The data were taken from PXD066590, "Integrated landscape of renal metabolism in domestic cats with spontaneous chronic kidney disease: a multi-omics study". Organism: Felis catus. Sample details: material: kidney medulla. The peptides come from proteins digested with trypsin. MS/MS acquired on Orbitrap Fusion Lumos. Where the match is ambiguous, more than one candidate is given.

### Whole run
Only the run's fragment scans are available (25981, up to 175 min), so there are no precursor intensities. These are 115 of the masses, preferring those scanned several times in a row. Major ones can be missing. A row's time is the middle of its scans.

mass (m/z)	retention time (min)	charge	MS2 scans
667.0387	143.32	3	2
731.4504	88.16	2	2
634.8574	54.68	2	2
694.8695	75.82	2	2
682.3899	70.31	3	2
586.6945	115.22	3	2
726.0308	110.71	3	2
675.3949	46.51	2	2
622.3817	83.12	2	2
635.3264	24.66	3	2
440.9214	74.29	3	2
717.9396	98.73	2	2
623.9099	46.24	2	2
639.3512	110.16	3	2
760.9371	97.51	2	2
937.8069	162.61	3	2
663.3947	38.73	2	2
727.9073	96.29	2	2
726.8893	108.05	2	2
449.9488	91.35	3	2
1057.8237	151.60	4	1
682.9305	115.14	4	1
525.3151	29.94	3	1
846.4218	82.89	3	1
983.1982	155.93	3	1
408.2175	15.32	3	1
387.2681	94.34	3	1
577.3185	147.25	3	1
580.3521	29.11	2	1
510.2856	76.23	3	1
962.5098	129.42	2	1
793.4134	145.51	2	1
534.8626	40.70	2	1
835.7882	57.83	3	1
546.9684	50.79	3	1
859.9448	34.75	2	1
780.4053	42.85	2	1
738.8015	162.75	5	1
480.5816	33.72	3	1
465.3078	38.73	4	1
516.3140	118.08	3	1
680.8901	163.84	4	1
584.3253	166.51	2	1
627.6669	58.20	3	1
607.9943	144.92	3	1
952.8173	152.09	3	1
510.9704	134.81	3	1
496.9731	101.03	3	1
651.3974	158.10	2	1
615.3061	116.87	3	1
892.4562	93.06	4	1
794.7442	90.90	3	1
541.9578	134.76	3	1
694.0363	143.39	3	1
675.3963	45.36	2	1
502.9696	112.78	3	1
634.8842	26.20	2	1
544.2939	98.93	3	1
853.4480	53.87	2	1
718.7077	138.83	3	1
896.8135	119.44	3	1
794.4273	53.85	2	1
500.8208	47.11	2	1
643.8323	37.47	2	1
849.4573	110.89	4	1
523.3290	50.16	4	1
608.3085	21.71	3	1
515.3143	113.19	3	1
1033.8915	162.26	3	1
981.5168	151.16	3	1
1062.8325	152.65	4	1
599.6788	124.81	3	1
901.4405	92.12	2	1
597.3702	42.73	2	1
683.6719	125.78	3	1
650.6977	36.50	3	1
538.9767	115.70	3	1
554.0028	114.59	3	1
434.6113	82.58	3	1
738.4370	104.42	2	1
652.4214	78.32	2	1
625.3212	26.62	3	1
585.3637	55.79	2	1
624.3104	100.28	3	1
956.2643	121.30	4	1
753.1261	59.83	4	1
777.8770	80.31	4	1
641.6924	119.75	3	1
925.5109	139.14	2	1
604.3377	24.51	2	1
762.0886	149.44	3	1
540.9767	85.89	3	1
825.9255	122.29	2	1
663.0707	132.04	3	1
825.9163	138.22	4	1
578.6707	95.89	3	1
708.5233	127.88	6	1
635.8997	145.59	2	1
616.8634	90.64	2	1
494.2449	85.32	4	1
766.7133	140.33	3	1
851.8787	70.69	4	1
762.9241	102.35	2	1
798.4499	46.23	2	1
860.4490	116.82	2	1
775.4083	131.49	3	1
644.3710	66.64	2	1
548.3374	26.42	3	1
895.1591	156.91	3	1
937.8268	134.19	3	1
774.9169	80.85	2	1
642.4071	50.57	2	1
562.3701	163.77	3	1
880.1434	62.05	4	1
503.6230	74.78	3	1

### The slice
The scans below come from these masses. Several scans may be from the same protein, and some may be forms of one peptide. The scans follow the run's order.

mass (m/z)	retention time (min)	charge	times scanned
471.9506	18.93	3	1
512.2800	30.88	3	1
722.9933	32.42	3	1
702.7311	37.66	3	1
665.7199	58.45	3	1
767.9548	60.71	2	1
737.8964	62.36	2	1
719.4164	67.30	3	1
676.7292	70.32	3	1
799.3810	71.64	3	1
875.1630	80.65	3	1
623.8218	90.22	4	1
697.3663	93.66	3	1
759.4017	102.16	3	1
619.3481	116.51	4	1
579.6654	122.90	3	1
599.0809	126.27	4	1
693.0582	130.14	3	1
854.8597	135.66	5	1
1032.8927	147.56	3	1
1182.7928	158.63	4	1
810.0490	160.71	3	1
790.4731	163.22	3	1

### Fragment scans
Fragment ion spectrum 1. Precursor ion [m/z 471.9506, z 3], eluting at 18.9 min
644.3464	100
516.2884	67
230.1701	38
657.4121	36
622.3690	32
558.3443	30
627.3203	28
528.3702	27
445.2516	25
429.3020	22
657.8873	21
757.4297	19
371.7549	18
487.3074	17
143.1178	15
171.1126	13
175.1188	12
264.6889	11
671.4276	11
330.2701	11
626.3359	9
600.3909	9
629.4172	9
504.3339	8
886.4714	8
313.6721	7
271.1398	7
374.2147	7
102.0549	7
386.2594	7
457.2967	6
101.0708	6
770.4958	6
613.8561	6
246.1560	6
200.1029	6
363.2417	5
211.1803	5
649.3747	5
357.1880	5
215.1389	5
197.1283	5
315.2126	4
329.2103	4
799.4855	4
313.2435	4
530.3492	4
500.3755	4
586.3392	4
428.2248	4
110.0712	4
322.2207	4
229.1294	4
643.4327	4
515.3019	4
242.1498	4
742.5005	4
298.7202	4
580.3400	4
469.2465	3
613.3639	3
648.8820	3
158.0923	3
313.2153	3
Suggested sequence: VAK[TMT6plex]ELQAAQAR
Est. probability: 99%
Not ruled out: none found
From: Apolipoprotein E (NOP53, A0ABI7Y5R7)
Identified fragments: 175.1188 -> y1 | 246.1560 -> y2 | 374.2147 -> y3 | 445.2516 -> y4 | 516.2884 -> y5 | 644.3464 -> y6 | 757.4297 -> y7 | 886.4714 -> y8 | 622.3690 -> y9^2 | 657.8873 -> y10^2 | 171.1126 -> b2 | 528.3702 -> b3 | 264.6889 -> b3^2 | 657.4121 -> b4 | 329.2103 -> b4^2 | 770.4958 -> b5 | 158.0923 -> y1-17 | 229.1294 -> y2-17 | 357.1880 -> y3-17 | 428.2248 -> y4-17 | 627.3203 -> y6-17 | 613.3639 -> y9-18^2 | 613.8561 -> y9-17^2 | 648.8820 -> y10-18^2 | 649.3747 -> y10-17^2 | 143.1178 -> a2 | 500.3755 -> a3 | 629.4172 -> a4 | 742.5005 -> a5 | 200.1029 -> int(QA) | 242.1498 -> int(LQ) | 271.1398 -> int(QAA) | 429.3020 -> int(AK[TMT6plex]) | 487.3074 -> int(K[TMT6plex]E) | 558.3443 -> int(AK[TMT6plex]E) | 600.3909 -> int(K[TMT6plex]EL) | 671.4276 -> int(AK[TMT6plex]EL) | 101.0708 -> imm(Q) | 102.0549 -> imm(E) | 230.1701 -> tag ion

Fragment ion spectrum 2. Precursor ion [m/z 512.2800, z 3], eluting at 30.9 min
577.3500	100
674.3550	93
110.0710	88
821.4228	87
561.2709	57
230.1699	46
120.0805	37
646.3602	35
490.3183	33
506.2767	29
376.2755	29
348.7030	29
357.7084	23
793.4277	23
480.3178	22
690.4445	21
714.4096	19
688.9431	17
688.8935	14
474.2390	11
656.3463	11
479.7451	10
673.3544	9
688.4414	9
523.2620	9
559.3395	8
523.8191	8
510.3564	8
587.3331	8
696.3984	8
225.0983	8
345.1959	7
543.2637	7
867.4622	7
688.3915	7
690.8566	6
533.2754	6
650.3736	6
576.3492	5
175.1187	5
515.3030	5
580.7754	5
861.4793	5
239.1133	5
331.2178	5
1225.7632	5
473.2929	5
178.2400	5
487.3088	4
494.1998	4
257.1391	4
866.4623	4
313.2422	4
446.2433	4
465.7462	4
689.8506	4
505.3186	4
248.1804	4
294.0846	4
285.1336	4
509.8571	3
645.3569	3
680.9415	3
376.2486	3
Suggested sequence: [TMT6plex]-DESLFHSNK[TMT6plex]
Est. probability: 99%
Not ruled out: none found
From: Epithelial cell adhesion molecule (EPCAM, A0ABI7X5K1)
Identified fragments: 376.2755 -> y1 | 490.3183 -> y2 | 577.3500 -> y3 | 714.4096 -> y4 | 357.7084 -> y4^2 | 861.4793 -> y5 | 345.1959 -> b1 | 474.2390 -> b2 | 561.2709 -> b3 | 674.3550 -> b4 | 821.4228 -> b5 | 479.7451 -> b6^2 | 523.2620 -> b7^2 | 473.2929 -> y2-17 | 559.3395 -> y3-18 | 696.3984 -> y4-18 | 348.7030 -> y4-18^2 | 543.2637 -> b3-18 | 656.3463 -> b4-18 | 446.2433 -> a2 | 533.2754 -> a3 | 646.3602 -> a4 | 793.4277 -> a5 | 506.2767 -> precursor-18^3 | 225.0983 -> int(HS) | 257.1391 -> int(FH-28) | 285.1336 -> int(FH) | 110.0710 -> imm(H) | 120.0805 -> imm(F) | 230.1699 -> tag ion

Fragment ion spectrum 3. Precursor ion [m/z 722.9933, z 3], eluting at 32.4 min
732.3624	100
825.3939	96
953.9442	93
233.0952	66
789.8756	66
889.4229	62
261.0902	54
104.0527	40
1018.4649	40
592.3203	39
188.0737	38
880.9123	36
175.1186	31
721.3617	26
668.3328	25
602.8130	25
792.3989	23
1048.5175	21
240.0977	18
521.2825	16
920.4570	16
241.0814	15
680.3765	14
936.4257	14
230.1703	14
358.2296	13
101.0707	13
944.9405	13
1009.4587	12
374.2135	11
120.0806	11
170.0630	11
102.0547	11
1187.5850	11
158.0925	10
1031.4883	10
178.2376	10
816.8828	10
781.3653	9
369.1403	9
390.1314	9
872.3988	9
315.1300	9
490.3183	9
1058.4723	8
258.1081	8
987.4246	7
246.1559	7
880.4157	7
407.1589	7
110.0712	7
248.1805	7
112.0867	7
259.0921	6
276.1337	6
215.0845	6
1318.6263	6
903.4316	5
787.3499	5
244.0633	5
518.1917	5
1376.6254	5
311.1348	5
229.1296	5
Suggested sequence: MEEQADQMRQQAEAFQAR
Est. probability: 99%
Not ruled out: none found
From: Apolipoprotein E (NOP53, A0ABI7Y5R7)
Identified fragments: 175.1186 -> y1 | 246.1559 -> y2 | 374.2135 -> y3 | 521.2825 -> y4 | 592.3203 -> y5 | 721.3617 -> y6 | 792.3989 -> y7 | 920.4570 -> y8 | 1048.5175 -> y9 | 602.8130 -> y10^2 | 668.3328 -> y11^2 | 732.3624 -> y12^2 | 789.8756 -> y13^2 | 825.3939 -> y14^2 | 889.4229 -> y15^2 | 953.9442 -> y16^2 | 1018.4649 -> y17^2 | 261.0902 -> b2 | 390.1314 -> b3 | 518.1917 -> b4 | 158.0925 -> y1-17 | 229.1296 -> y2-17 | 903.4316 -> y8-17 | 1031.4883 -> y9-17 | 1187.5850 -> y10-17 | 1318.6263 -> y11-17 | 781.3653 -> y13-17^2 | 816.8828 -> y14-17^2 | 880.4157 -> y15-18^2 | 880.9123 -> y15-17^2 | 944.9405 -> y16-18^2 | 1009.4587 -> y17-18^2 | 233.0952 -> a2 | 240.0977 -> int(EQ-18) | 241.0814 -> int(EE-18) | 258.1081 -> int(EQ) | 259.0921 -> int(EE) | 276.1337 -> int(FQ) | 315.1300 -> int(QAD) | 101.0707 -> imm(Q) | 102.0547 -> imm(E) | 104.0527 -> imm(M) | 112.0867 -> imm(R-17) | 120.0806 -> imm(F)

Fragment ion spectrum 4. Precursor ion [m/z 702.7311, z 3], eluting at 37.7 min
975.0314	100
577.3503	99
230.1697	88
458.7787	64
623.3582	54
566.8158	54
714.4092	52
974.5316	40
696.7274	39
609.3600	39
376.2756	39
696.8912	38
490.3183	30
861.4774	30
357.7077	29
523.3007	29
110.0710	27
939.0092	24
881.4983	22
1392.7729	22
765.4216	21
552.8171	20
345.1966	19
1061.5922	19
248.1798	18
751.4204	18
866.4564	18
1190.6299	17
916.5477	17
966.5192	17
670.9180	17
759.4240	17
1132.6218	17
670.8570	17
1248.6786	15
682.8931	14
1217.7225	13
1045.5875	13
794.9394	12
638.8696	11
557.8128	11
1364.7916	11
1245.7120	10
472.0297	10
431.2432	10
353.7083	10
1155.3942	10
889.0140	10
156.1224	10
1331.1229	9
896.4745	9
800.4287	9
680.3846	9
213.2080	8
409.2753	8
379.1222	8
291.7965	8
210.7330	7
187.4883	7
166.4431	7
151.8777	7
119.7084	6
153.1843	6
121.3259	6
Compared with scan 2, this peptide measures about 571.35 Da heavier. The peaks in common include that scan's b1, y1, y2, y3, y4, y4^2 and y5. Moved by the same mass, divided by the ion's charge: that scan's b2 to 1045.5875 (b5 here), b3 to 1132.6218 (b6 here), b4 to 1245.7120 (b7 here), b5 to 1392.7729 (b8 here), b6^2 to 765.4216 (b9^2 here).
Suggested sequence: [TMT6plex]-DVK[TMT6plex]DESLFHSNK[TMT6plex]
Est. probability: 99%
Not ruled out: none found
From: Epithelial cell adhesion molecule (EPCAM, A0ABI7X5K1)
Identified fragments: 376.2756 -> y1 | 490.3183 -> y2 | 577.3503 -> y3 | 714.4092 -> y4 | 357.7077 -> y4^2 | 861.4774 -> y5 | 431.2432 -> y5^2 | 1061.5922 -> y7 | 1190.6299 -> y8 | 881.4983 -> y11^2 | 345.1966 -> b1 | 916.5477 -> b4 | 458.7787 -> b4^2 | 1045.5875 -> b5 | 523.3007 -> b5^2 | 1132.6218 -> b6 | 566.8158 -> b6^2 | 1245.7120 -> b7 | 623.3582 -> b7^2 | 1392.7729 -> b8 | 696.8912 -> b8^2 | 765.4216 -> b9^2 | 557.8128 -> b6-18^2 | 800.4287 -> b10-17^2 | 696.7274 -> precursor-18^3 | 110.0710 -> imm(H) | 230.1697 -> tag ion

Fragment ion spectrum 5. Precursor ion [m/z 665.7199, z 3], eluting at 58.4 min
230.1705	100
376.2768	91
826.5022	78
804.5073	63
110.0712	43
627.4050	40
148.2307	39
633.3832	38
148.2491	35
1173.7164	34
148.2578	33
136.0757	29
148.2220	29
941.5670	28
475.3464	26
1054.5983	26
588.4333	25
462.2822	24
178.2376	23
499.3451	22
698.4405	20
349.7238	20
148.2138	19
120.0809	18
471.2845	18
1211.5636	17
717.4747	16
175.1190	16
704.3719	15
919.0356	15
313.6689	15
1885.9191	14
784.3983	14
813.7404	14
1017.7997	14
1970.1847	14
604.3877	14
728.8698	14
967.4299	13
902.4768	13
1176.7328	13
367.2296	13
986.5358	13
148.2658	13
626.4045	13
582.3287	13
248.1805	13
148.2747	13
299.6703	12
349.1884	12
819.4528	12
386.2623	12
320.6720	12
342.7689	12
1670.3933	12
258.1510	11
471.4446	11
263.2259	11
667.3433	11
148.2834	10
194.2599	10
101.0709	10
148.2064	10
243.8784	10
Suggested sequence: [TMT6plex]-VGLQAQPMHSELVK[TMT6plex]
Est. probability: 99%
Not ruled out: none found
From: Ankyrin 2 (ANK2, A0ABI7YAW4)
Identified fragments: 376.2768 -> y1 | 475.3464 -> y2 | 588.4333 -> y3 | 717.4747 -> y4 | 804.5073 -> y5 | 941.5670 -> y6 | 471.2845 -> y6^2 | 386.2623 -> b2 | 499.3451 -> b3 | 627.4050 -> b4 | 698.4405 -> b5 | 826.5022 -> b6 | 1054.5983 -> b8 | 704.3719 -> b11^2 | 462.2822 -> y6-18^2 | 101.0709 -> imm(Q) | 110.0712 -> imm(H) | 230.1705 -> tag ion

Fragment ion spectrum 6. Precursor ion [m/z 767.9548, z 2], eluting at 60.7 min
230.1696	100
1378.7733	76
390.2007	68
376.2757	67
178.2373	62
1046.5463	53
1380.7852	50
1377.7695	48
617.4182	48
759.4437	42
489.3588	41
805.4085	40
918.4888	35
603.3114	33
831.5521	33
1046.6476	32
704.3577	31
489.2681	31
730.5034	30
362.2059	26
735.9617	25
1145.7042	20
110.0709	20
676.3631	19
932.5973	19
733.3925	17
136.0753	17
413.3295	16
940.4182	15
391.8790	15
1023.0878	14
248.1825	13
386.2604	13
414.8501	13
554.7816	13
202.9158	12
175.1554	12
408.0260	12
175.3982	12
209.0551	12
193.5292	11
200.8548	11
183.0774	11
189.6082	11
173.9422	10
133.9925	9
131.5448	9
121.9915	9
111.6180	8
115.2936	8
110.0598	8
Suggested sequence: [TMT6plex]-C[Carbamidomethyl]VNTTLQIK[TMT6plex]
Est. probability: 99%
Not ruled out: none found
From: Adenylyl cyclase-associated protein (CAP1, A0ABI8AJ08)
Identified fragments: 376.2757 -> y1 | 489.3588 -> y2 | 617.4182 -> y3 | 730.5034 -> y4 | 831.5521 -> y5 | 932.5973 -> y6 | 1046.6476 -> y7 | 1145.7042 -> y8 | 390.2007 -> b1 | 489.2681 -> b2 | 603.3114 -> b3 | 704.3577 -> b4 | 805.4085 -> b5 | 918.4888 -> b6 | 1046.5463 -> b7 | 362.2059 -> a1 | 676.3631 -> a4 | 759.4437 -> precursor-17^2 | 230.1696 -> tag ion

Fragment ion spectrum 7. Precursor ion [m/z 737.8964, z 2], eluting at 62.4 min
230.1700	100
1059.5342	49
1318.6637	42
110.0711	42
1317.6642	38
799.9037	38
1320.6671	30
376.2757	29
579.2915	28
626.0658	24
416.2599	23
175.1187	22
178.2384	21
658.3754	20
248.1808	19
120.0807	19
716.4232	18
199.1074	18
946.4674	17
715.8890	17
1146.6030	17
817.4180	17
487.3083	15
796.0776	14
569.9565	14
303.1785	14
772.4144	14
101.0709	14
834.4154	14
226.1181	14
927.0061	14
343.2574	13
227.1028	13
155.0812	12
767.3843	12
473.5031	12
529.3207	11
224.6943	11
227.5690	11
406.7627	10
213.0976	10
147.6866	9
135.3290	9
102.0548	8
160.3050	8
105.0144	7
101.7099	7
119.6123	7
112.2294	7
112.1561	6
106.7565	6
Suggested sequence: [TMT6plex]-WLENGTEIQR
Est. probability: 99%
Not ruled out: none found
From: Aspartoacylase (ASPA, A0ABI7ZW34)
Identified fragments: 175.1187 -> y1 | 303.1785 -> y2 | 416.2599 -> y3 | 817.4180 -> y7 | 946.4674 -> y8 | 658.3754 -> b3 | 772.4144 -> b4 | 1059.5342 -> b7 | 101.0709 -> imm(Q) | 102.0548 -> imm(E) | 230.1700 -> tag ion

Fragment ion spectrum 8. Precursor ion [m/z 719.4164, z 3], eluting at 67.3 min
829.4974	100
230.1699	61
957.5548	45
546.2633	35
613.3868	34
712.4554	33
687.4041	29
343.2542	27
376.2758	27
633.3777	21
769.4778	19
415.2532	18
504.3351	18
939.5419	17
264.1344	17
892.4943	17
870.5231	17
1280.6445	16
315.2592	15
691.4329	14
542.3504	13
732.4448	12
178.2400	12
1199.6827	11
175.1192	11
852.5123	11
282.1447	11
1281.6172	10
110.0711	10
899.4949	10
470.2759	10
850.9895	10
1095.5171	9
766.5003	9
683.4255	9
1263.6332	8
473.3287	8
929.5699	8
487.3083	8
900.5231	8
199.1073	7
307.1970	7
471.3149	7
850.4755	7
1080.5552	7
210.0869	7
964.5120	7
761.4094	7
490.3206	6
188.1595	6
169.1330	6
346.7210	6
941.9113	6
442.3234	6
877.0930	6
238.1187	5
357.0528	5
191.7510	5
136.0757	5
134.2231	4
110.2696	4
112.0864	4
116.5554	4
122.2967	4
Suggested sequence: [TMT6plex]-LQAAVGTSPTTAPVEK[TMT6plex]Q
Est. probability: 99%
Not ruled out: none found
From: Apolipoprotein E (NOP53, A0ABI7Y5R7)
Identified fragments: 504.3351 -> y2 | 633.3777 -> y3 | 732.4448 -> y4 | 829.4974 -> y5 | 415.2532 -> y5^2 | 1199.6827 -> y9 | 343.2542 -> b1 | 471.3149 -> b2 | 542.3504 -> b3 | 613.3868 -> b4 | 712.4554 -> b5 | 769.4778 -> b6 | 870.5231 -> b7 | 957.5548 -> b8 | 487.3083 -> y2-17 | 852.5123 -> b7-18 | 939.5419 -> b8-18 | 315.2592 -> a1 | 199.1073 -> int(PT) | 683.4255 -> int(PVEK[TMT6plex]) | 230.1699 -> tag ion

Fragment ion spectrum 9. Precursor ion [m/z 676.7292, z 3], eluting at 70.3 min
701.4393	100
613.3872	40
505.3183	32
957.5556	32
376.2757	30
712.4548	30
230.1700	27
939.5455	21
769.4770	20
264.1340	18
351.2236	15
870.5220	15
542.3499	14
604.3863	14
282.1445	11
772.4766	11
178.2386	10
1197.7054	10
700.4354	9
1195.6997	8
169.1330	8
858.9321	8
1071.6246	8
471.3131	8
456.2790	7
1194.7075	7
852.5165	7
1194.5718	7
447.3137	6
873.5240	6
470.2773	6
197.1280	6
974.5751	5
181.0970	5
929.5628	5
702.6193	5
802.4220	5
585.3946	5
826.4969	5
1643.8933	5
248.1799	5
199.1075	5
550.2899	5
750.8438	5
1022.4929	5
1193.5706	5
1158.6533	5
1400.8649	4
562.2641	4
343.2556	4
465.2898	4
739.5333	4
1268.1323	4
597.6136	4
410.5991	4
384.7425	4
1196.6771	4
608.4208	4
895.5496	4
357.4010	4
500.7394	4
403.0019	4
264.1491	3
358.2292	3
Compared with scan 8, the neutral mass is about 128.06 Da lighter. Recurring here: scan 8's b1, b2, b3, b4, b5, b6, b7 and b8. Shifted by that mass, divided by the ion's charge: scan 8's y2 to 376.2757 (y1 here), y3 to 505.3183 (y2 here), y4 to 604.3863 (y3 here), y5 to 701.4393 (y4 here), y5^2 to 351.2236 (y4^2 here).
Suggested sequence: [TMT6plex]-LQAAVGTSPTTAPVEK[TMT6plex]
Est. probability: 99%
Not ruled out: none found
From: Apolipoprotein E (NOP53, A0ABI7Y5R7)
Identified fragments: 376.2757 -> y1 | 505.3183 -> y2 | 604.3863 -> y3 | 701.4393 -> y4 | 351.2236 -> y4^2 | 772.4766 -> y5 | 873.5240 -> y6 | 974.5751 -> y7 | 1071.6246 -> y8 | 1158.6533 -> y9 | 343.2556 -> b1 | 471.3131 -> b2 | 542.3499 -> b3 | 613.3872 -> b4 | 712.4548 -> b5 | 769.4770 -> b6 | 870.5220 -> b7 | 957.5556 -> b8 | 852.5165 -> b7-18 | 939.5455 -> b8-18 | 585.3946 -> a4 | 929.5628 -> a8 | 169.1330 -> int(PV-28) | 181.0970 -> int(PT-18) | 197.1280 -> int(PV) | 199.1075 -> int(PT) | 230.1700 -> tag ion

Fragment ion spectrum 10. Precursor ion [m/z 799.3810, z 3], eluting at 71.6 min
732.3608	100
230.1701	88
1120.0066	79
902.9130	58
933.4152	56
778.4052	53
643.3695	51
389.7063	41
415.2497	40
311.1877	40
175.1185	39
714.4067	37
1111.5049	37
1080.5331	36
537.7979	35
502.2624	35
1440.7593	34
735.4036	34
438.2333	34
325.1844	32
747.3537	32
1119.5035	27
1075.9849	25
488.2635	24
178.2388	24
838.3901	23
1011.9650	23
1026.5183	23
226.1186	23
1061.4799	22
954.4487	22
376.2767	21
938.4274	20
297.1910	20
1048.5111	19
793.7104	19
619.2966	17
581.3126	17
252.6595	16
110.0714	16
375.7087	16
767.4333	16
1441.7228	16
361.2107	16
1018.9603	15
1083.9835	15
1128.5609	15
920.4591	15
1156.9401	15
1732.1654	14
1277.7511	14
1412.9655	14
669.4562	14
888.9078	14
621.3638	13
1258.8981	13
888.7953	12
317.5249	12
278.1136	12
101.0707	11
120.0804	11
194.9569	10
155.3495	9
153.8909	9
Relative to scan 3, the neutral mass is about 229.16 Da heavier. The peaks in common include scan 3's y1, y8, y9 and y12^2. Shifted by that mass: scan 3's b3 to 619.2966, b4 to 747.3537.
Suggested sequence: [TMT6plex]-MEEQADQMRQQAEAFQAR
Est. probability: 99%
Not ruled out: none found
From: Apolipoprotein E (NOP53, A0ABI7Y5R7)
Identified fragments: 175.1185 -> y1 | 920.4591 -> y8 | 1048.5111 -> y9 | 732.3608 -> y12^2 | 361.2107 -> b1 | 619.2966 -> b3 | 747.3537 -> b4 | 933.4152 -> b6 | 1061.4799 -> b7 | 838.3901 -> b12^2 | 902.9130 -> b13^2 | 938.4274 -> b14^2 | 1011.9650 -> b15^2 | 1075.9849 -> b16^2 | 1111.5049 -> b17^2 | 793.7104 -> precursor-17^3 | 101.0707 -> imm(Q) | 120.0804 -> imm(F) | 230.1701 -> tag ion

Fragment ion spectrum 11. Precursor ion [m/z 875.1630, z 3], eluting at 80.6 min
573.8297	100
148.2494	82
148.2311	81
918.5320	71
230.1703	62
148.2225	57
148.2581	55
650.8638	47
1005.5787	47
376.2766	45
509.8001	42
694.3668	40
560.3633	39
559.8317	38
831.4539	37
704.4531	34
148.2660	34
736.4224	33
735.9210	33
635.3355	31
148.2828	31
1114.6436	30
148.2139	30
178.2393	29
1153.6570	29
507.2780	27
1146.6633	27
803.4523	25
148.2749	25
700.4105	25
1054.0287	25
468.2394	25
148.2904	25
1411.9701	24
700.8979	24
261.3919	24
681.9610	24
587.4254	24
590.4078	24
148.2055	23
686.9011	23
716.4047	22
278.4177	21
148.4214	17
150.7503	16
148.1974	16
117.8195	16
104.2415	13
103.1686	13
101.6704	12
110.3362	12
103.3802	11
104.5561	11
Suggested sequence: [TMT6plex]-K[TMT6plex]DSSAAQPGVAFSVDNTIK[TMT6plex] as its M+1 isotope
Est. probability: 99%
Not ruled out: none found
From: Leucine-rich repeat protein SHOC-2 (SHOC2, A0ABI7W0R2)
Identified fragments: 376.2766 -> y1 | 590.4078 -> y3 | 704.4531 -> y4 | 1005.5787 -> y7 | 587.4254 -> b1 | 509.8001 -> b6^2 | 1146.6633 -> b7 | 573.8297 -> b7^2 | 650.8638 -> b9^2 | 700.4105 -> b10^2 | 735.9210 -> b11^2 | 230.1703 -> tag ion | 736.4224 -> b11^2 13C

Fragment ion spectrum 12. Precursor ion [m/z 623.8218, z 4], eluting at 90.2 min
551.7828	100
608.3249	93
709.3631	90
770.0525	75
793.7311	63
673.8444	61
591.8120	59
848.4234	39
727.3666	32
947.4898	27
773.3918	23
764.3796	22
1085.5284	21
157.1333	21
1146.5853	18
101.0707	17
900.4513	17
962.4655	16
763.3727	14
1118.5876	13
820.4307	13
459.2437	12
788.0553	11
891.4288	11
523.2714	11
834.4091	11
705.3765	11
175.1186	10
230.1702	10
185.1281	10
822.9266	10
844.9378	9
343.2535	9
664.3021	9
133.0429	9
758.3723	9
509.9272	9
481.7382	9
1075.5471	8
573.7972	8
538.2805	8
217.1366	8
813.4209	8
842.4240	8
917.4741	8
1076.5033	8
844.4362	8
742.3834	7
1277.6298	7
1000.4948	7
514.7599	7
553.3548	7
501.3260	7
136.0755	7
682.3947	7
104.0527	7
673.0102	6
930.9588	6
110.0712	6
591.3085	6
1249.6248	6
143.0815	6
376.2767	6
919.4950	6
Suggested sequence: LAQYRSEVQAMLGQSAEELRGR
Est. probability: 99%
Not ruled out: none found
From: Apolipoprotein E (NOP53, A0ABI7Y5R7)
Identified fragments: 175.1186 -> y1 | 501.3260 -> y4 | 917.4741 -> y8 | 459.2437 -> y8^2 | 523.2714 -> y9^2 | 551.7828 -> y10^2 | 608.3249 -> y11^2 | 673.8444 -> y12^2 | 709.3631 -> y13^2 | 773.3918 -> y14^2 | 822.9266 -> y15^2 | 930.9588 -> y17^2 | 673.0102 -> y18^3 | 727.3666 -> y19^3 | 770.0525 -> y20^3 | 793.7311 -> y21^3 | 185.1281 -> b2 | 848.4234 -> b7 | 947.4898 -> b8 | 1075.5471 -> b9 | 538.2805 -> b9^2 | 1146.5853 -> b10 | 573.7972 -> b10^2 | 1277.6298 -> b11 | 742.3834 -> y6-17 | 813.4209 -> y7-17 | 900.4513 -> y8-17 | 514.7599 -> y9-17^2 | 1085.5284 -> y10-17 | 764.3796 -> y14-18^2 | 1000.4948 -> y18-17^2 | 157.1333 -> a2 | 820.4307 -> a7 | 919.4950 -> a8 | 1118.5876 -> a10 | 1249.6248 -> a11 | 101.0707 -> imm(Q) | 104.0527 -> imm(M) | 136.0755 -> imm(Y)

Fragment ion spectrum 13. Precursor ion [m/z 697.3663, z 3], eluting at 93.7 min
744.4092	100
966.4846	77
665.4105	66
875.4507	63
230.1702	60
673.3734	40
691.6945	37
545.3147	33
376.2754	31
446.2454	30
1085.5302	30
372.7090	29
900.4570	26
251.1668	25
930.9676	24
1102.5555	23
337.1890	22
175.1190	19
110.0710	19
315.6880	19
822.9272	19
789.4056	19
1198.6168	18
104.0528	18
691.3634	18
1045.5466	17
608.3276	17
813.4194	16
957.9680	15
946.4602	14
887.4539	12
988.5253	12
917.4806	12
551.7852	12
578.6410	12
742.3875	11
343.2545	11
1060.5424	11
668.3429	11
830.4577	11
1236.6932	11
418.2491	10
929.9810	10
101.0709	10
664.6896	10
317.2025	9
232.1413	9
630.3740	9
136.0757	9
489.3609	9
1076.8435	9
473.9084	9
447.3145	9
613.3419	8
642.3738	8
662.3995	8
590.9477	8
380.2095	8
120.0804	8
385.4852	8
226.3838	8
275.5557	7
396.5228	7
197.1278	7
Compared with scan 12, this peptide measures about 402.18 Da lighter. Recurring here: that scan's y1, y8, y10^2, y11^2 and y15^2. Shifted by that mass: that scan's b7 to 446.2454 (b2 here), b8 to 545.3147 (b3 here), b9 to 673.3734 (b4 here), b10 to 744.4092 (b5 here), b11 to 875.4507 (b6 here).
Suggested sequence: [TMT6plex]-SEVQAMLGQSAEELRGR
Est. probability: 99%
Not ruled out: none found
From: Apolipoprotein E (NOP53, A0ABI7Y5R7)
Identified fragments: 175.1190 -> y1 | 232.1413 -> y2 | 251.1668 -> y4^2 | 630.3740 -> y5 | 315.6880 -> y5^2 | 380.2095 -> y6^2 | 917.4806 -> y8 | 1102.5555 -> y10 | 551.7852 -> y10^2 | 608.3276 -> y11^2 | 822.9272 -> y15^2 | 887.4539 -> y16^2 | 317.2025 -> b1 | 446.2454 -> b2 | 545.3147 -> b3 | 673.3734 -> b4 | 744.4092 -> b5 | 875.4507 -> b6 | 988.5253 -> b7 | 1045.5466 -> b8 | 929.9810 -> b15^2 | 613.3419 -> y5-17 | 742.3875 -> y6-17 | 813.4194 -> y7-17 | 900.4570 -> y8-17 | 1085.5302 -> y10-17 | 1198.6168 -> y11-17 | 418.2491 -> a2 | 691.3634 -> precursor-18^3 | 691.6945 -> precursor-17^3 | 101.0709 -> imm(Q) | 104.0528 -> imm(M) | 230.1702 -> tag ion

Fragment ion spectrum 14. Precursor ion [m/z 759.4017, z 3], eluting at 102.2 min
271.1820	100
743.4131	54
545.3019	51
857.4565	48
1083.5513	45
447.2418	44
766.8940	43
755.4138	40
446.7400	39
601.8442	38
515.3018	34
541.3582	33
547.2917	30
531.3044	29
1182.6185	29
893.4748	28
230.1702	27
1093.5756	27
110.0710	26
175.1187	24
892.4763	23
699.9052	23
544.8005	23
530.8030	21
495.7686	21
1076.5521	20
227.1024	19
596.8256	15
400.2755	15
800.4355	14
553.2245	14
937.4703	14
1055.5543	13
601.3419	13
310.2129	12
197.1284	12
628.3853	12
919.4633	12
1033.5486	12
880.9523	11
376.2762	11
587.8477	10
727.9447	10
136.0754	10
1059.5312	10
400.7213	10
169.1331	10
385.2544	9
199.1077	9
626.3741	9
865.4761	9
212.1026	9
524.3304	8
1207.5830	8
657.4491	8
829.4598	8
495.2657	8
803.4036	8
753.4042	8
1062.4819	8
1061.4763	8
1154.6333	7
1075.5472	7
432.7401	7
Suggested sequence: [TMT6plex]-GLDLN[Deamidated]GGPEVPGGPEDPLRR as its M+1 isotope
Est. probability: 85%
Not ruled out: none found
From: Anion exchange protein (SLC4A1, A0ABI7ZBZ1)
Identified fragments: 175.1187 -> y1 | 541.3582 -> y4 | 271.1820 -> y4^2 | 1093.5756 -> y10 | 547.2917 -> y10^2 | 596.8256 -> y11^2 | 766.8940 -> y15^2 | 880.9523 -> y17^2 | 400.2755 -> b2 | 515.3018 -> b3 | 628.3853 -> b4 | 743.4131 -> b5 | 800.4355 -> b6 | 857.4565 -> b7 | 1083.5513 -> b9 | 1182.6185 -> b10 | 524.3304 -> y4-17 | 432.7401 -> y7-18^2 | 1076.5521 -> y10-17 | 829.4598 -> a7 | 1055.5543 -> a9 | 169.1331 -> int(VP-28) | 197.1284 -> int(VP) | 199.1077 -> int(PE-28) | 212.1026 -> int(GGP) | 227.1024 -> int(PE) | 553.2245 -> int(PGGPED) | 230.1702 -> tag ion

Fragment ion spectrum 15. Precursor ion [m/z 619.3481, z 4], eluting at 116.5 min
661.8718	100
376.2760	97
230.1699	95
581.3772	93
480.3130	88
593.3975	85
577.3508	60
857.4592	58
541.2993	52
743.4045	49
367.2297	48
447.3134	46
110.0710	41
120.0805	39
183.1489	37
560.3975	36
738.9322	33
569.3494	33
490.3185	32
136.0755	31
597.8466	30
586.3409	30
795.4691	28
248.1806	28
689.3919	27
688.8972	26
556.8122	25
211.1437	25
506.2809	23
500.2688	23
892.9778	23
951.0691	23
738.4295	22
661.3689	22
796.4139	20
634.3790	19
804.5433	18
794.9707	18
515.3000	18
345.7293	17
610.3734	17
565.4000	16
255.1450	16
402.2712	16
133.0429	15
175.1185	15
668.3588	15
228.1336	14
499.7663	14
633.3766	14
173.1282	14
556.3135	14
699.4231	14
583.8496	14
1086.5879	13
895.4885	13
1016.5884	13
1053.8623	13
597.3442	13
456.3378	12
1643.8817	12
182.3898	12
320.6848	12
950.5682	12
Suggested sequence: [TMT6plex]-YSDK[TMT6plex]ELQYIDAISNK[TMT6plex]
Est. probability: 99%
Not ruled out: none found
From: BAR/IMD domain-containing adapter protein 2 (BAIAP2, A0ABI7ZSN9)
Identified fragments: 376.2760 -> y1 | 490.3185 -> y2 | 577.3508 -> y3 | 541.2993 -> b5^2 | 597.8466 -> b6^2 | 661.8718 -> b7^2 | 743.4045 -> b8^2 | 857.4592 -> b10^2 | 892.9778 -> b11^2 | 136.0755 -> imm(Y) | 230.1699 -> tag ion

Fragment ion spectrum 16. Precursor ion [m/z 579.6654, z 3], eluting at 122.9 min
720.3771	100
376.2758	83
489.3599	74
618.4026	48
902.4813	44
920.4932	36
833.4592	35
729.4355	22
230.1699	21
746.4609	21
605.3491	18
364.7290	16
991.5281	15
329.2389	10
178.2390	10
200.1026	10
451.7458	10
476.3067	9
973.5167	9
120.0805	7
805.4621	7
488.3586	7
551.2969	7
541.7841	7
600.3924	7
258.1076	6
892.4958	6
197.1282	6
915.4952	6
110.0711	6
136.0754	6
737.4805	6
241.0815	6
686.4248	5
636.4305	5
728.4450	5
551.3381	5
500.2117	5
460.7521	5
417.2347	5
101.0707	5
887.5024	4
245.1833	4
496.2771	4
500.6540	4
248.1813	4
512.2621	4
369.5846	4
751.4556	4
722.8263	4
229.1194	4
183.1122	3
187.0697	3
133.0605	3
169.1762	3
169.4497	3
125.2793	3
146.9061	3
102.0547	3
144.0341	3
Suggested sequence: [TMT6plex]-VFEDLSAQELK[TMT6plex]
Est. probability: 99%
Not ruled out: none found
From: Amine oxidase (AOC1, A0ABI7XRB1)
Identified fragments: 376.2758 -> y1 | 489.3599 -> y2 | 245.1833 -> y2^2 | 618.4026 -> y3 | 746.4609 -> y4 | 329.2389 -> b1 | 476.3067 -> b2 | 605.3491 -> b3 | 720.3771 -> b4 | 833.4592 -> b5 | 920.4932 -> b6 | 991.5281 -> b7 | 600.3924 -> y3-18 | 728.4450 -> y4-18 | 729.4355 -> y4-17 | 364.7290 -> y4-18^2 | 887.5024 -> y6-17 | 902.4813 -> b6-18 | 973.5167 -> b7-18 | 805.4621 -> a5 | 892.4958 -> a6 | 200.1026 -> int(AQ) | 229.1194 -> int(DL) | 258.1076 -> int(QE) | 101.0707 -> imm(Q) | 102.0547 -> imm(E) | 120.0805 -> imm(F) | 230.1699 -> tag ion

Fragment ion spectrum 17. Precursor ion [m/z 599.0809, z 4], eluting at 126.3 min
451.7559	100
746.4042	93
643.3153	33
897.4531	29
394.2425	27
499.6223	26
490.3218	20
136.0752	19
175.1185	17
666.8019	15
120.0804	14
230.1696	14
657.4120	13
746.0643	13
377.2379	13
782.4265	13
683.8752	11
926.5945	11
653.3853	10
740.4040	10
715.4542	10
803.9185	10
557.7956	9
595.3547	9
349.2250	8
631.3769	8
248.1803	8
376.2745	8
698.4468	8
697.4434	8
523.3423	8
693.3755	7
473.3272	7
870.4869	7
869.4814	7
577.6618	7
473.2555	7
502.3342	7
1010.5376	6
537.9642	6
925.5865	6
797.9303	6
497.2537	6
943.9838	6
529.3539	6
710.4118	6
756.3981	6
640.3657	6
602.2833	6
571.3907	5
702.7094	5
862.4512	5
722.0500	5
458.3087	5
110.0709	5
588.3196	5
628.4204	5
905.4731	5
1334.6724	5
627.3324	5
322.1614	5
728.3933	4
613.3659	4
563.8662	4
Suggested sequence: [TMT6plex]-FIYEDLIRPDDRETLLR
Est. probability: 99%
Not ruled out: none found
From: Anion exchange protein (SLC4A1, A0ABI7ZBZ1)
Identified fragments: 175.1185 -> y1 | 502.3342 -> y4 | 631.3769 -> y5 | 394.2425 -> y6^2 | 451.7559 -> y7^2 | 557.7956 -> y9^2 | 499.6223 -> y12^3 | 537.9642 -> y13^3 | 377.2379 -> b1 | 490.3218 -> b2 | 653.3853 -> b3 | 782.4265 -> b4 | 897.4531 -> b5 | 1010.5376 -> b6 | 640.3657 -> b8^2 | 746.4042 -> b10^2 | 803.9185 -> b11^2 | 588.3196 -> b12^3 | 702.7094 -> b15^3 | 740.4040 -> b16^3 | 613.3659 -> y5-18 | 627.3324 -> y10-17^2 | 683.8752 -> y11-17^2 | 797.9303 -> y13-17^2 | 862.4512 -> y14-17^2 | 943.9838 -> y15-17^2 | 120.0804 -> imm(F) | 136.0752 -> imm(Y) | 230.1696 -> tag ion

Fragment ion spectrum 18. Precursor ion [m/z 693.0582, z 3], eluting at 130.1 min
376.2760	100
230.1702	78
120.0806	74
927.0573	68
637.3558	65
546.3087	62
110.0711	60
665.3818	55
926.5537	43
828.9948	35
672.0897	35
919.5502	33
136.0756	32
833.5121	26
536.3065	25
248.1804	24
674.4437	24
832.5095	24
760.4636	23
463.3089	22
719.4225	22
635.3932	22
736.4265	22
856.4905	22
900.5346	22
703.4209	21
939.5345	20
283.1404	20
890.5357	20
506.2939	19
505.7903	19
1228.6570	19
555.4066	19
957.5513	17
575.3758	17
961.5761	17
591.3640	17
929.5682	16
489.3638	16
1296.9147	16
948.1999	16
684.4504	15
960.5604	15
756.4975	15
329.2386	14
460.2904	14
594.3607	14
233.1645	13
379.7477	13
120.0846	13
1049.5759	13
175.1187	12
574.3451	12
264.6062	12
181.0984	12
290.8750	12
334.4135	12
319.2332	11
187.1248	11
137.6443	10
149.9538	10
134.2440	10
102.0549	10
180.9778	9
Suggested sequence: [TMT6plex]-LLVEDGTAEALVTC[Carbamidomethyl]K[TMT6plex]
Est. probability: 99%
Not ruled out: none found
From: CST complex subunit CTC1 (CTC1, A0ABI8AJV6)
Identified fragments: 376.2760 -> y1 | 536.3065 -> y2 | 637.3558 -> y3 | 736.4265 -> y4 | 1049.5759 -> y7 | 555.4066 -> b3 | 684.4504 -> b4 | 856.4905 -> b6 | 957.5513 -> b7 | 1228.6570 -> b10 | 939.5345 -> b7-18 | 102.0549 -> imm(E) | 230.1702 -> tag ion

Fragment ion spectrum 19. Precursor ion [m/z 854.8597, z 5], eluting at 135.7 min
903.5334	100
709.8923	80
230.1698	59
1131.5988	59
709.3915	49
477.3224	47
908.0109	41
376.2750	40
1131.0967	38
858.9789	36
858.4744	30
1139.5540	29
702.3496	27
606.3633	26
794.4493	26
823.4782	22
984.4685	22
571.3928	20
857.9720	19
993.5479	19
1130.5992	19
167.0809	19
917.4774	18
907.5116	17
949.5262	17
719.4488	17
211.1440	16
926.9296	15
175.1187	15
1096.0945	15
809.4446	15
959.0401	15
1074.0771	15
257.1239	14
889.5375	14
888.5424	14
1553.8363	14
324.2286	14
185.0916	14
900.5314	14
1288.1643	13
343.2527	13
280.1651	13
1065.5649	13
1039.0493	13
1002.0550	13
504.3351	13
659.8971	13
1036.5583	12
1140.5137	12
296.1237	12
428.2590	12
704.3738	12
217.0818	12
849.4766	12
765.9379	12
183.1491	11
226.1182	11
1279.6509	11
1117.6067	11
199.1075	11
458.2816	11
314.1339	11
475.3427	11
Suggested sequence: [TMT6plex]-DLEDLGGMK[TMT6plex]PTVVTSSGNPSEPLLSQQQPSLETK[TMT6plex]
Est. probability: 90%
Not ruled out: none found
From: Anion exchange protein (SLC4A1, A0ABI7ZBZ1)
Identified fragments: 376.2750 -> y1 | 477.3224 -> y2 | 606.3633 -> y3 | 719.4488 -> y4 | 903.5334 -> y6 | 849.4766 -> y13^2 | 458.2816 -> b2 | 702.3496 -> b4 | 709.3915 -> b9^2 | 857.9720 -> b12^2 | 907.5116 -> b13^2 | 1130.5992 -> b18^2 | 949.5262 -> b14-17^2 | 1036.5583 -> b16-17^2 | 296.1237 -> int(PSE-18) | 314.1339 -> int(PSE) | 324.2286 -> int(PLL) | 230.1698 -> tag ion | 709.8923 -> b9^2 13C | 858.4744 -> b12^2 13C | 858.9789 -> b12^2 13C2 | 1131.0967 -> b18^2 13C | 1131.5988 -> b18^2 13C2

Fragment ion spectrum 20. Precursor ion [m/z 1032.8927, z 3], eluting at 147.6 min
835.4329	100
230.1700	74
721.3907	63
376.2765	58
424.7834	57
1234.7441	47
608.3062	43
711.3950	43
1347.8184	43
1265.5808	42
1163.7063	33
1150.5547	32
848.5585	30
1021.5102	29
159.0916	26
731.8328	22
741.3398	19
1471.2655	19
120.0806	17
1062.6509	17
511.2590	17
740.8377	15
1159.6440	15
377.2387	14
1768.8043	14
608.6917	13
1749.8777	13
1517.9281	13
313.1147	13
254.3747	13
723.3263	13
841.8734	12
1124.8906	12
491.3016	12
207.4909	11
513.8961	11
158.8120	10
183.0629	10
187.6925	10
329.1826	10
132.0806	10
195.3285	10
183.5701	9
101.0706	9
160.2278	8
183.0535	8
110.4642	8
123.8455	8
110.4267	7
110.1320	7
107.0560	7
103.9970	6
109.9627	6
Suggested sequence: [TMT6plex]-FC[Carbamidomethyl]ALNWEDQSVAVLATVDK[TMT6plex]DK[TMT6plex]
Est. probability: 99%
Not ruled out: none found
From: Regucalcin (RGN, A0ABI7W8U4)
Identified fragments: 376.2765 -> y1 | 491.3016 -> y2 | 848.5585 -> y3 | 424.7834 -> y3^2 | 1062.6509 -> y5 | 1163.7063 -> y6 | 1234.7441 -> y7 | 1347.8184 -> y8 | 1517.9281 -> y10 | 377.2387 -> b1 | 608.3062 -> b3 | 721.3907 -> b4 | 835.4329 -> b5 | 1021.5102 -> b6 | 1150.5547 -> b7 | 1265.5808 -> b8 | 101.0706 -> imm(Q) | 120.0806 -> imm(F) | 159.0916 -> imm(W) | 230.1700 -> tag ion

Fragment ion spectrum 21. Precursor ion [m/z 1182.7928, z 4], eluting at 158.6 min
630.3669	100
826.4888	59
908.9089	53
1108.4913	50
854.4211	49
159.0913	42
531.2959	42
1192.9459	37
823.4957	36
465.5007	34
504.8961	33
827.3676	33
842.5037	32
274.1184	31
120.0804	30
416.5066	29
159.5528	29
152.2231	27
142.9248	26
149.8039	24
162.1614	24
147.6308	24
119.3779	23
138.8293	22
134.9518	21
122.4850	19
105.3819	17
Suggested sequence: [TMT6plex]-ATEVPVSWESFNN[Deamidated]GDC[Carbamidomethyl]FILDLGNDIYQWC[Carbamidomethyl]GSNSNRFER as its M+1 isotope
Est. probability: 40%
Not ruled out: [TMT6plex]-ATEVPVSWESFNNGDC[Carbamidomethyl]FILDLGNDIYQWC[Carbamidomethyl]GSNSNRFER as its M+2 isotope, probability 10%; [TMT6plex]-ATEVPVSWESFN[Deamidated]NGDC[Carbamidomethyl]FILDLGNDIYQWC[Carbamidomethyl]GSNSNRFER as its M+1 isotope, probability 10%
The 1 Da shift has two readings: isotope or deamidation.
From: Gelsolin (GSN, A0ABI7X3H6), if the peptide is right
Identified fragments, taking the likeliest candidate: 908.9089 -> y14^2 | 1108.4913 -> y18^2 | 531.2959 -> b3 | 630.3669 -> b4 | 826.4888 -> b6 | 120.0804 -> imm(F) | 159.0913 -> imm(W)

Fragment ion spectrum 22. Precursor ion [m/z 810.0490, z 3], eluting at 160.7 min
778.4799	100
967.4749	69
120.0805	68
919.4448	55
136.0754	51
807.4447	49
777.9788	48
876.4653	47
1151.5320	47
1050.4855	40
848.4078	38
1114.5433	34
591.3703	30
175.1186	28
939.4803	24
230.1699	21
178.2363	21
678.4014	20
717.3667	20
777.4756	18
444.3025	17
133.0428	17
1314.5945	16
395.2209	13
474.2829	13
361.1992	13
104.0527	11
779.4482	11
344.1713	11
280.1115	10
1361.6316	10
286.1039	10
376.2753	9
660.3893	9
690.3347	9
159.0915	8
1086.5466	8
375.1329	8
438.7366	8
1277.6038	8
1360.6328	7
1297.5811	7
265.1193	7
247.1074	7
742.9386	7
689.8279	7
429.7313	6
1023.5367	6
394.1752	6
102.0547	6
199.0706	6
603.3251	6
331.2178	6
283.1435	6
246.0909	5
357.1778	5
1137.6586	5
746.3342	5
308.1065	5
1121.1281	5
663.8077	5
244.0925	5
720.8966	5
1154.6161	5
Suggested sequence: [TMT6plex]-TIFSEC[Carbamidomethyl]FYTMAMNELWR
Est. probability: 99%
Not ruled out: none found
From: N-acylglucosamine 2-epimerase (RENBP, A0ABI7VT83)
Identified fragments: 175.1186 -> y1 | 361.1992 -> y2 | 474.2829 -> y3 | 603.3251 -> y4 | 717.3667 -> y5 | 848.4078 -> y6 | 919.4448 -> y7 | 1050.4855 -> y8 | 1151.5320 -> y9 | 1314.5945 -> y10 | 331.2178 -> b1 | 444.3025 -> b2 | 591.3703 -> b3 | 678.4014 -> b4 | 807.4447 -> b5 | 967.4749 -> b6 | 1114.5433 -> b7 | 1277.6038 -> b8 | 344.1713 -> y2-17 | 1297.5811 -> y10-17 | 660.3893 -> b4-18 | 1360.6328 -> b9-18 | 779.4482 -> a5 | 939.4803 -> a6 | 1086.5466 -> a7 | 244.0925 -> int(NE) | 246.0909 -> int(MN) | 247.1074 -> int(YT-18) | 265.1193 -> int(YT) | 280.1115 -> int(C[Carbamidomethyl]F-28) | 308.1065 -> int(C[Carbamidomethyl]F) | 357.1778 -> int(NEL) | 375.1329 -> int(MNE) | 102.0547 -> imm(E) | 104.0527 -> imm(M) | 120.0805 -> imm(F) | 133.0428 -> imm(C(cam)) | 136.0754 -> imm(Y) | 159.0915 -> imm(W) | 230.1699 -> tag ion | 1361.6316 -> b9-18 13C

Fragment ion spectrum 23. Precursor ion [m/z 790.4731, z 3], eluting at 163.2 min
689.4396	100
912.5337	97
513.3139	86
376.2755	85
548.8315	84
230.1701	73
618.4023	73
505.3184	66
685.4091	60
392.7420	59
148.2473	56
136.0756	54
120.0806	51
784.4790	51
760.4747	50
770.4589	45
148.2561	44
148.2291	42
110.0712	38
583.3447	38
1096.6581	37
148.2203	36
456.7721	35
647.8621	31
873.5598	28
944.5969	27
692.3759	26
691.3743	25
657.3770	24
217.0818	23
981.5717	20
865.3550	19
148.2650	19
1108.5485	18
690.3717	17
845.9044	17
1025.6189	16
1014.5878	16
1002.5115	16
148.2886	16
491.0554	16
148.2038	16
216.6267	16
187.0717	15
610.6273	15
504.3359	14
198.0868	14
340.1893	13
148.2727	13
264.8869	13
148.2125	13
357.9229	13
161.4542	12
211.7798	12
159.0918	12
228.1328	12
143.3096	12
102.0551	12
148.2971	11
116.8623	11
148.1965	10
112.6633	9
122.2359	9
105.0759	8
Suggested sequence: [TMT6plex]-VNIEVQLASELAIAAIEK[TMT6plex]
Est. probability: 99%
Not ruled out: none found
From: Large ribosomal subunit protein uL15m (MRPL15, A0ABI7Y5R3)
Identified fragments: 376.2755 -> y1 | 505.3184 -> y2 | 618.4023 -> y3 | 689.4396 -> y4 | 760.4747 -> y5 | 873.5598 -> y6 | 944.5969 -> y7 | 685.4091 -> b4 | 784.4790 -> b5 | 912.5337 -> b6 | 1025.6189 -> b7 | 1096.6581 -> b8 | 102.0551 -> imm(E) | 230.1701 -> tag ion

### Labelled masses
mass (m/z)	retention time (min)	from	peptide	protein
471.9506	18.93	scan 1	VAK[TMT6plex]ELQAAQAR	NOP53
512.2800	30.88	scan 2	[TMT6plex]-DESLFHSNK[TMT6plex]	EPCAM
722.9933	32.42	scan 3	MEEQADQMRQQAEAFQAR	NOP53
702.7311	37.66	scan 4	[TMT6plex]-DVK[TMT6plex]DESLFHSNK[TMT6plex]	EPCAM
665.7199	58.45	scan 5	[TMT6plex]-VGLQAQPMHSELVK[TMT6plex]	ANK2
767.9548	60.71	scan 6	[TMT6plex]-C[Carbamidomethyl]VNTTLQIK[TMT6plex]	CAP1
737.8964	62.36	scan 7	[TMT6plex]-WLENGTEIQR	ASPA
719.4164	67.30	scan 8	[TMT6plex]-LQAAVGTSPTTAPVEK[TMT6plex]Q	NOP53
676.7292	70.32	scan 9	[TMT6plex]-LQAAVGTSPTTAPVEK[TMT6plex]	NOP53
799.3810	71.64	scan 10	[TMT6plex]-MEEQADQMRQQAEAFQAR	NOP53
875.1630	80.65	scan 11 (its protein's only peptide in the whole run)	[TMT6plex]-K[TMT6plex]DSSAAQPGVAFSVDNTIK[TMT6plex] as its M+1 isotope	SHOC2 (rests on one peptide)
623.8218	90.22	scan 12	LAQYRSEVQAMLGQSAEELRGR	NOP53
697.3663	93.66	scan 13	[TMT6plex]-SEVQAMLGQSAEELRGR	NOP53
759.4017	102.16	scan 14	[TMT6plex]-GLDLN[Deamidated]GGPEVPGGPEDPLRR as its M+1 isotope	SLC4A1
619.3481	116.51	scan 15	[TMT6plex]-YSDK[TMT6plex]ELQYIDAISNK[TMT6plex]	BAIAP2
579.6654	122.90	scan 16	[TMT6plex]-VFEDLSAQELK[TMT6plex]	AOC1
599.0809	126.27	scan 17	[TMT6plex]-FIYEDLIRPDDRETLLR	SLC4A1
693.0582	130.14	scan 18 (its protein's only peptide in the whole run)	[TMT6plex]-LLVEDGTAEALVTC[Carbamidomethyl]K[TMT6plex]	CTC1 (rests on one peptide)
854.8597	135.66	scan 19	[TMT6plex]-DLEDLGGMK[TMT6plex]PTVVTSSGNPSEPLLSQQQPSLETK[TMT6plex]	SLC4A1
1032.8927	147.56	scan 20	[TMT6plex]-FC[Carbamidomethyl]ALNWEDQSVAVLATVDK[TMT6plex]DK[TMT6plex]	RGN
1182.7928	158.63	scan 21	[TMT6plex]-ATEVPVSWESFNN[Deamidated]GDC[Carbamidomethyl]FILDLGNDIYQWC[Carbamidomethyl]GSNSNRFER as its M+1 isotope (only a guess)	GSN, if the peptide is right
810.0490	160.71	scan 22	[TMT6plex]-TIFSEC[Carbamidomethyl]FYTMAMNELWR	RENBP
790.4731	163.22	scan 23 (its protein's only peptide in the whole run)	[TMT6plex]-VNIEVQLASELAIAAIEK[TMT6plex]	MRPL15 (rests on one peptide)

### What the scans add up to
- Scans 1, 3, 8, 9, 10, 12 and 13: 6 peptides of Apolipoprotein E (NOP53, A0ABI7Y5R7). These scans cover residues 324-334, 346-367, 463-480 and 503-519 of its 519 residues.
- Scans 2 and 4: 2 peptides of Epithelial cell adhesion molecule (EPCAM, A0ABI7X5K1). These scans cover residues 219-230 of its 314 residues.
- Scans 14, 17 and 19: 3 peptides of Anion exchange protein (SLC4A1, A0ABI7ZBZ1). These scans cover residues 175-191, 202-235 and 403-422 of its 960 residues.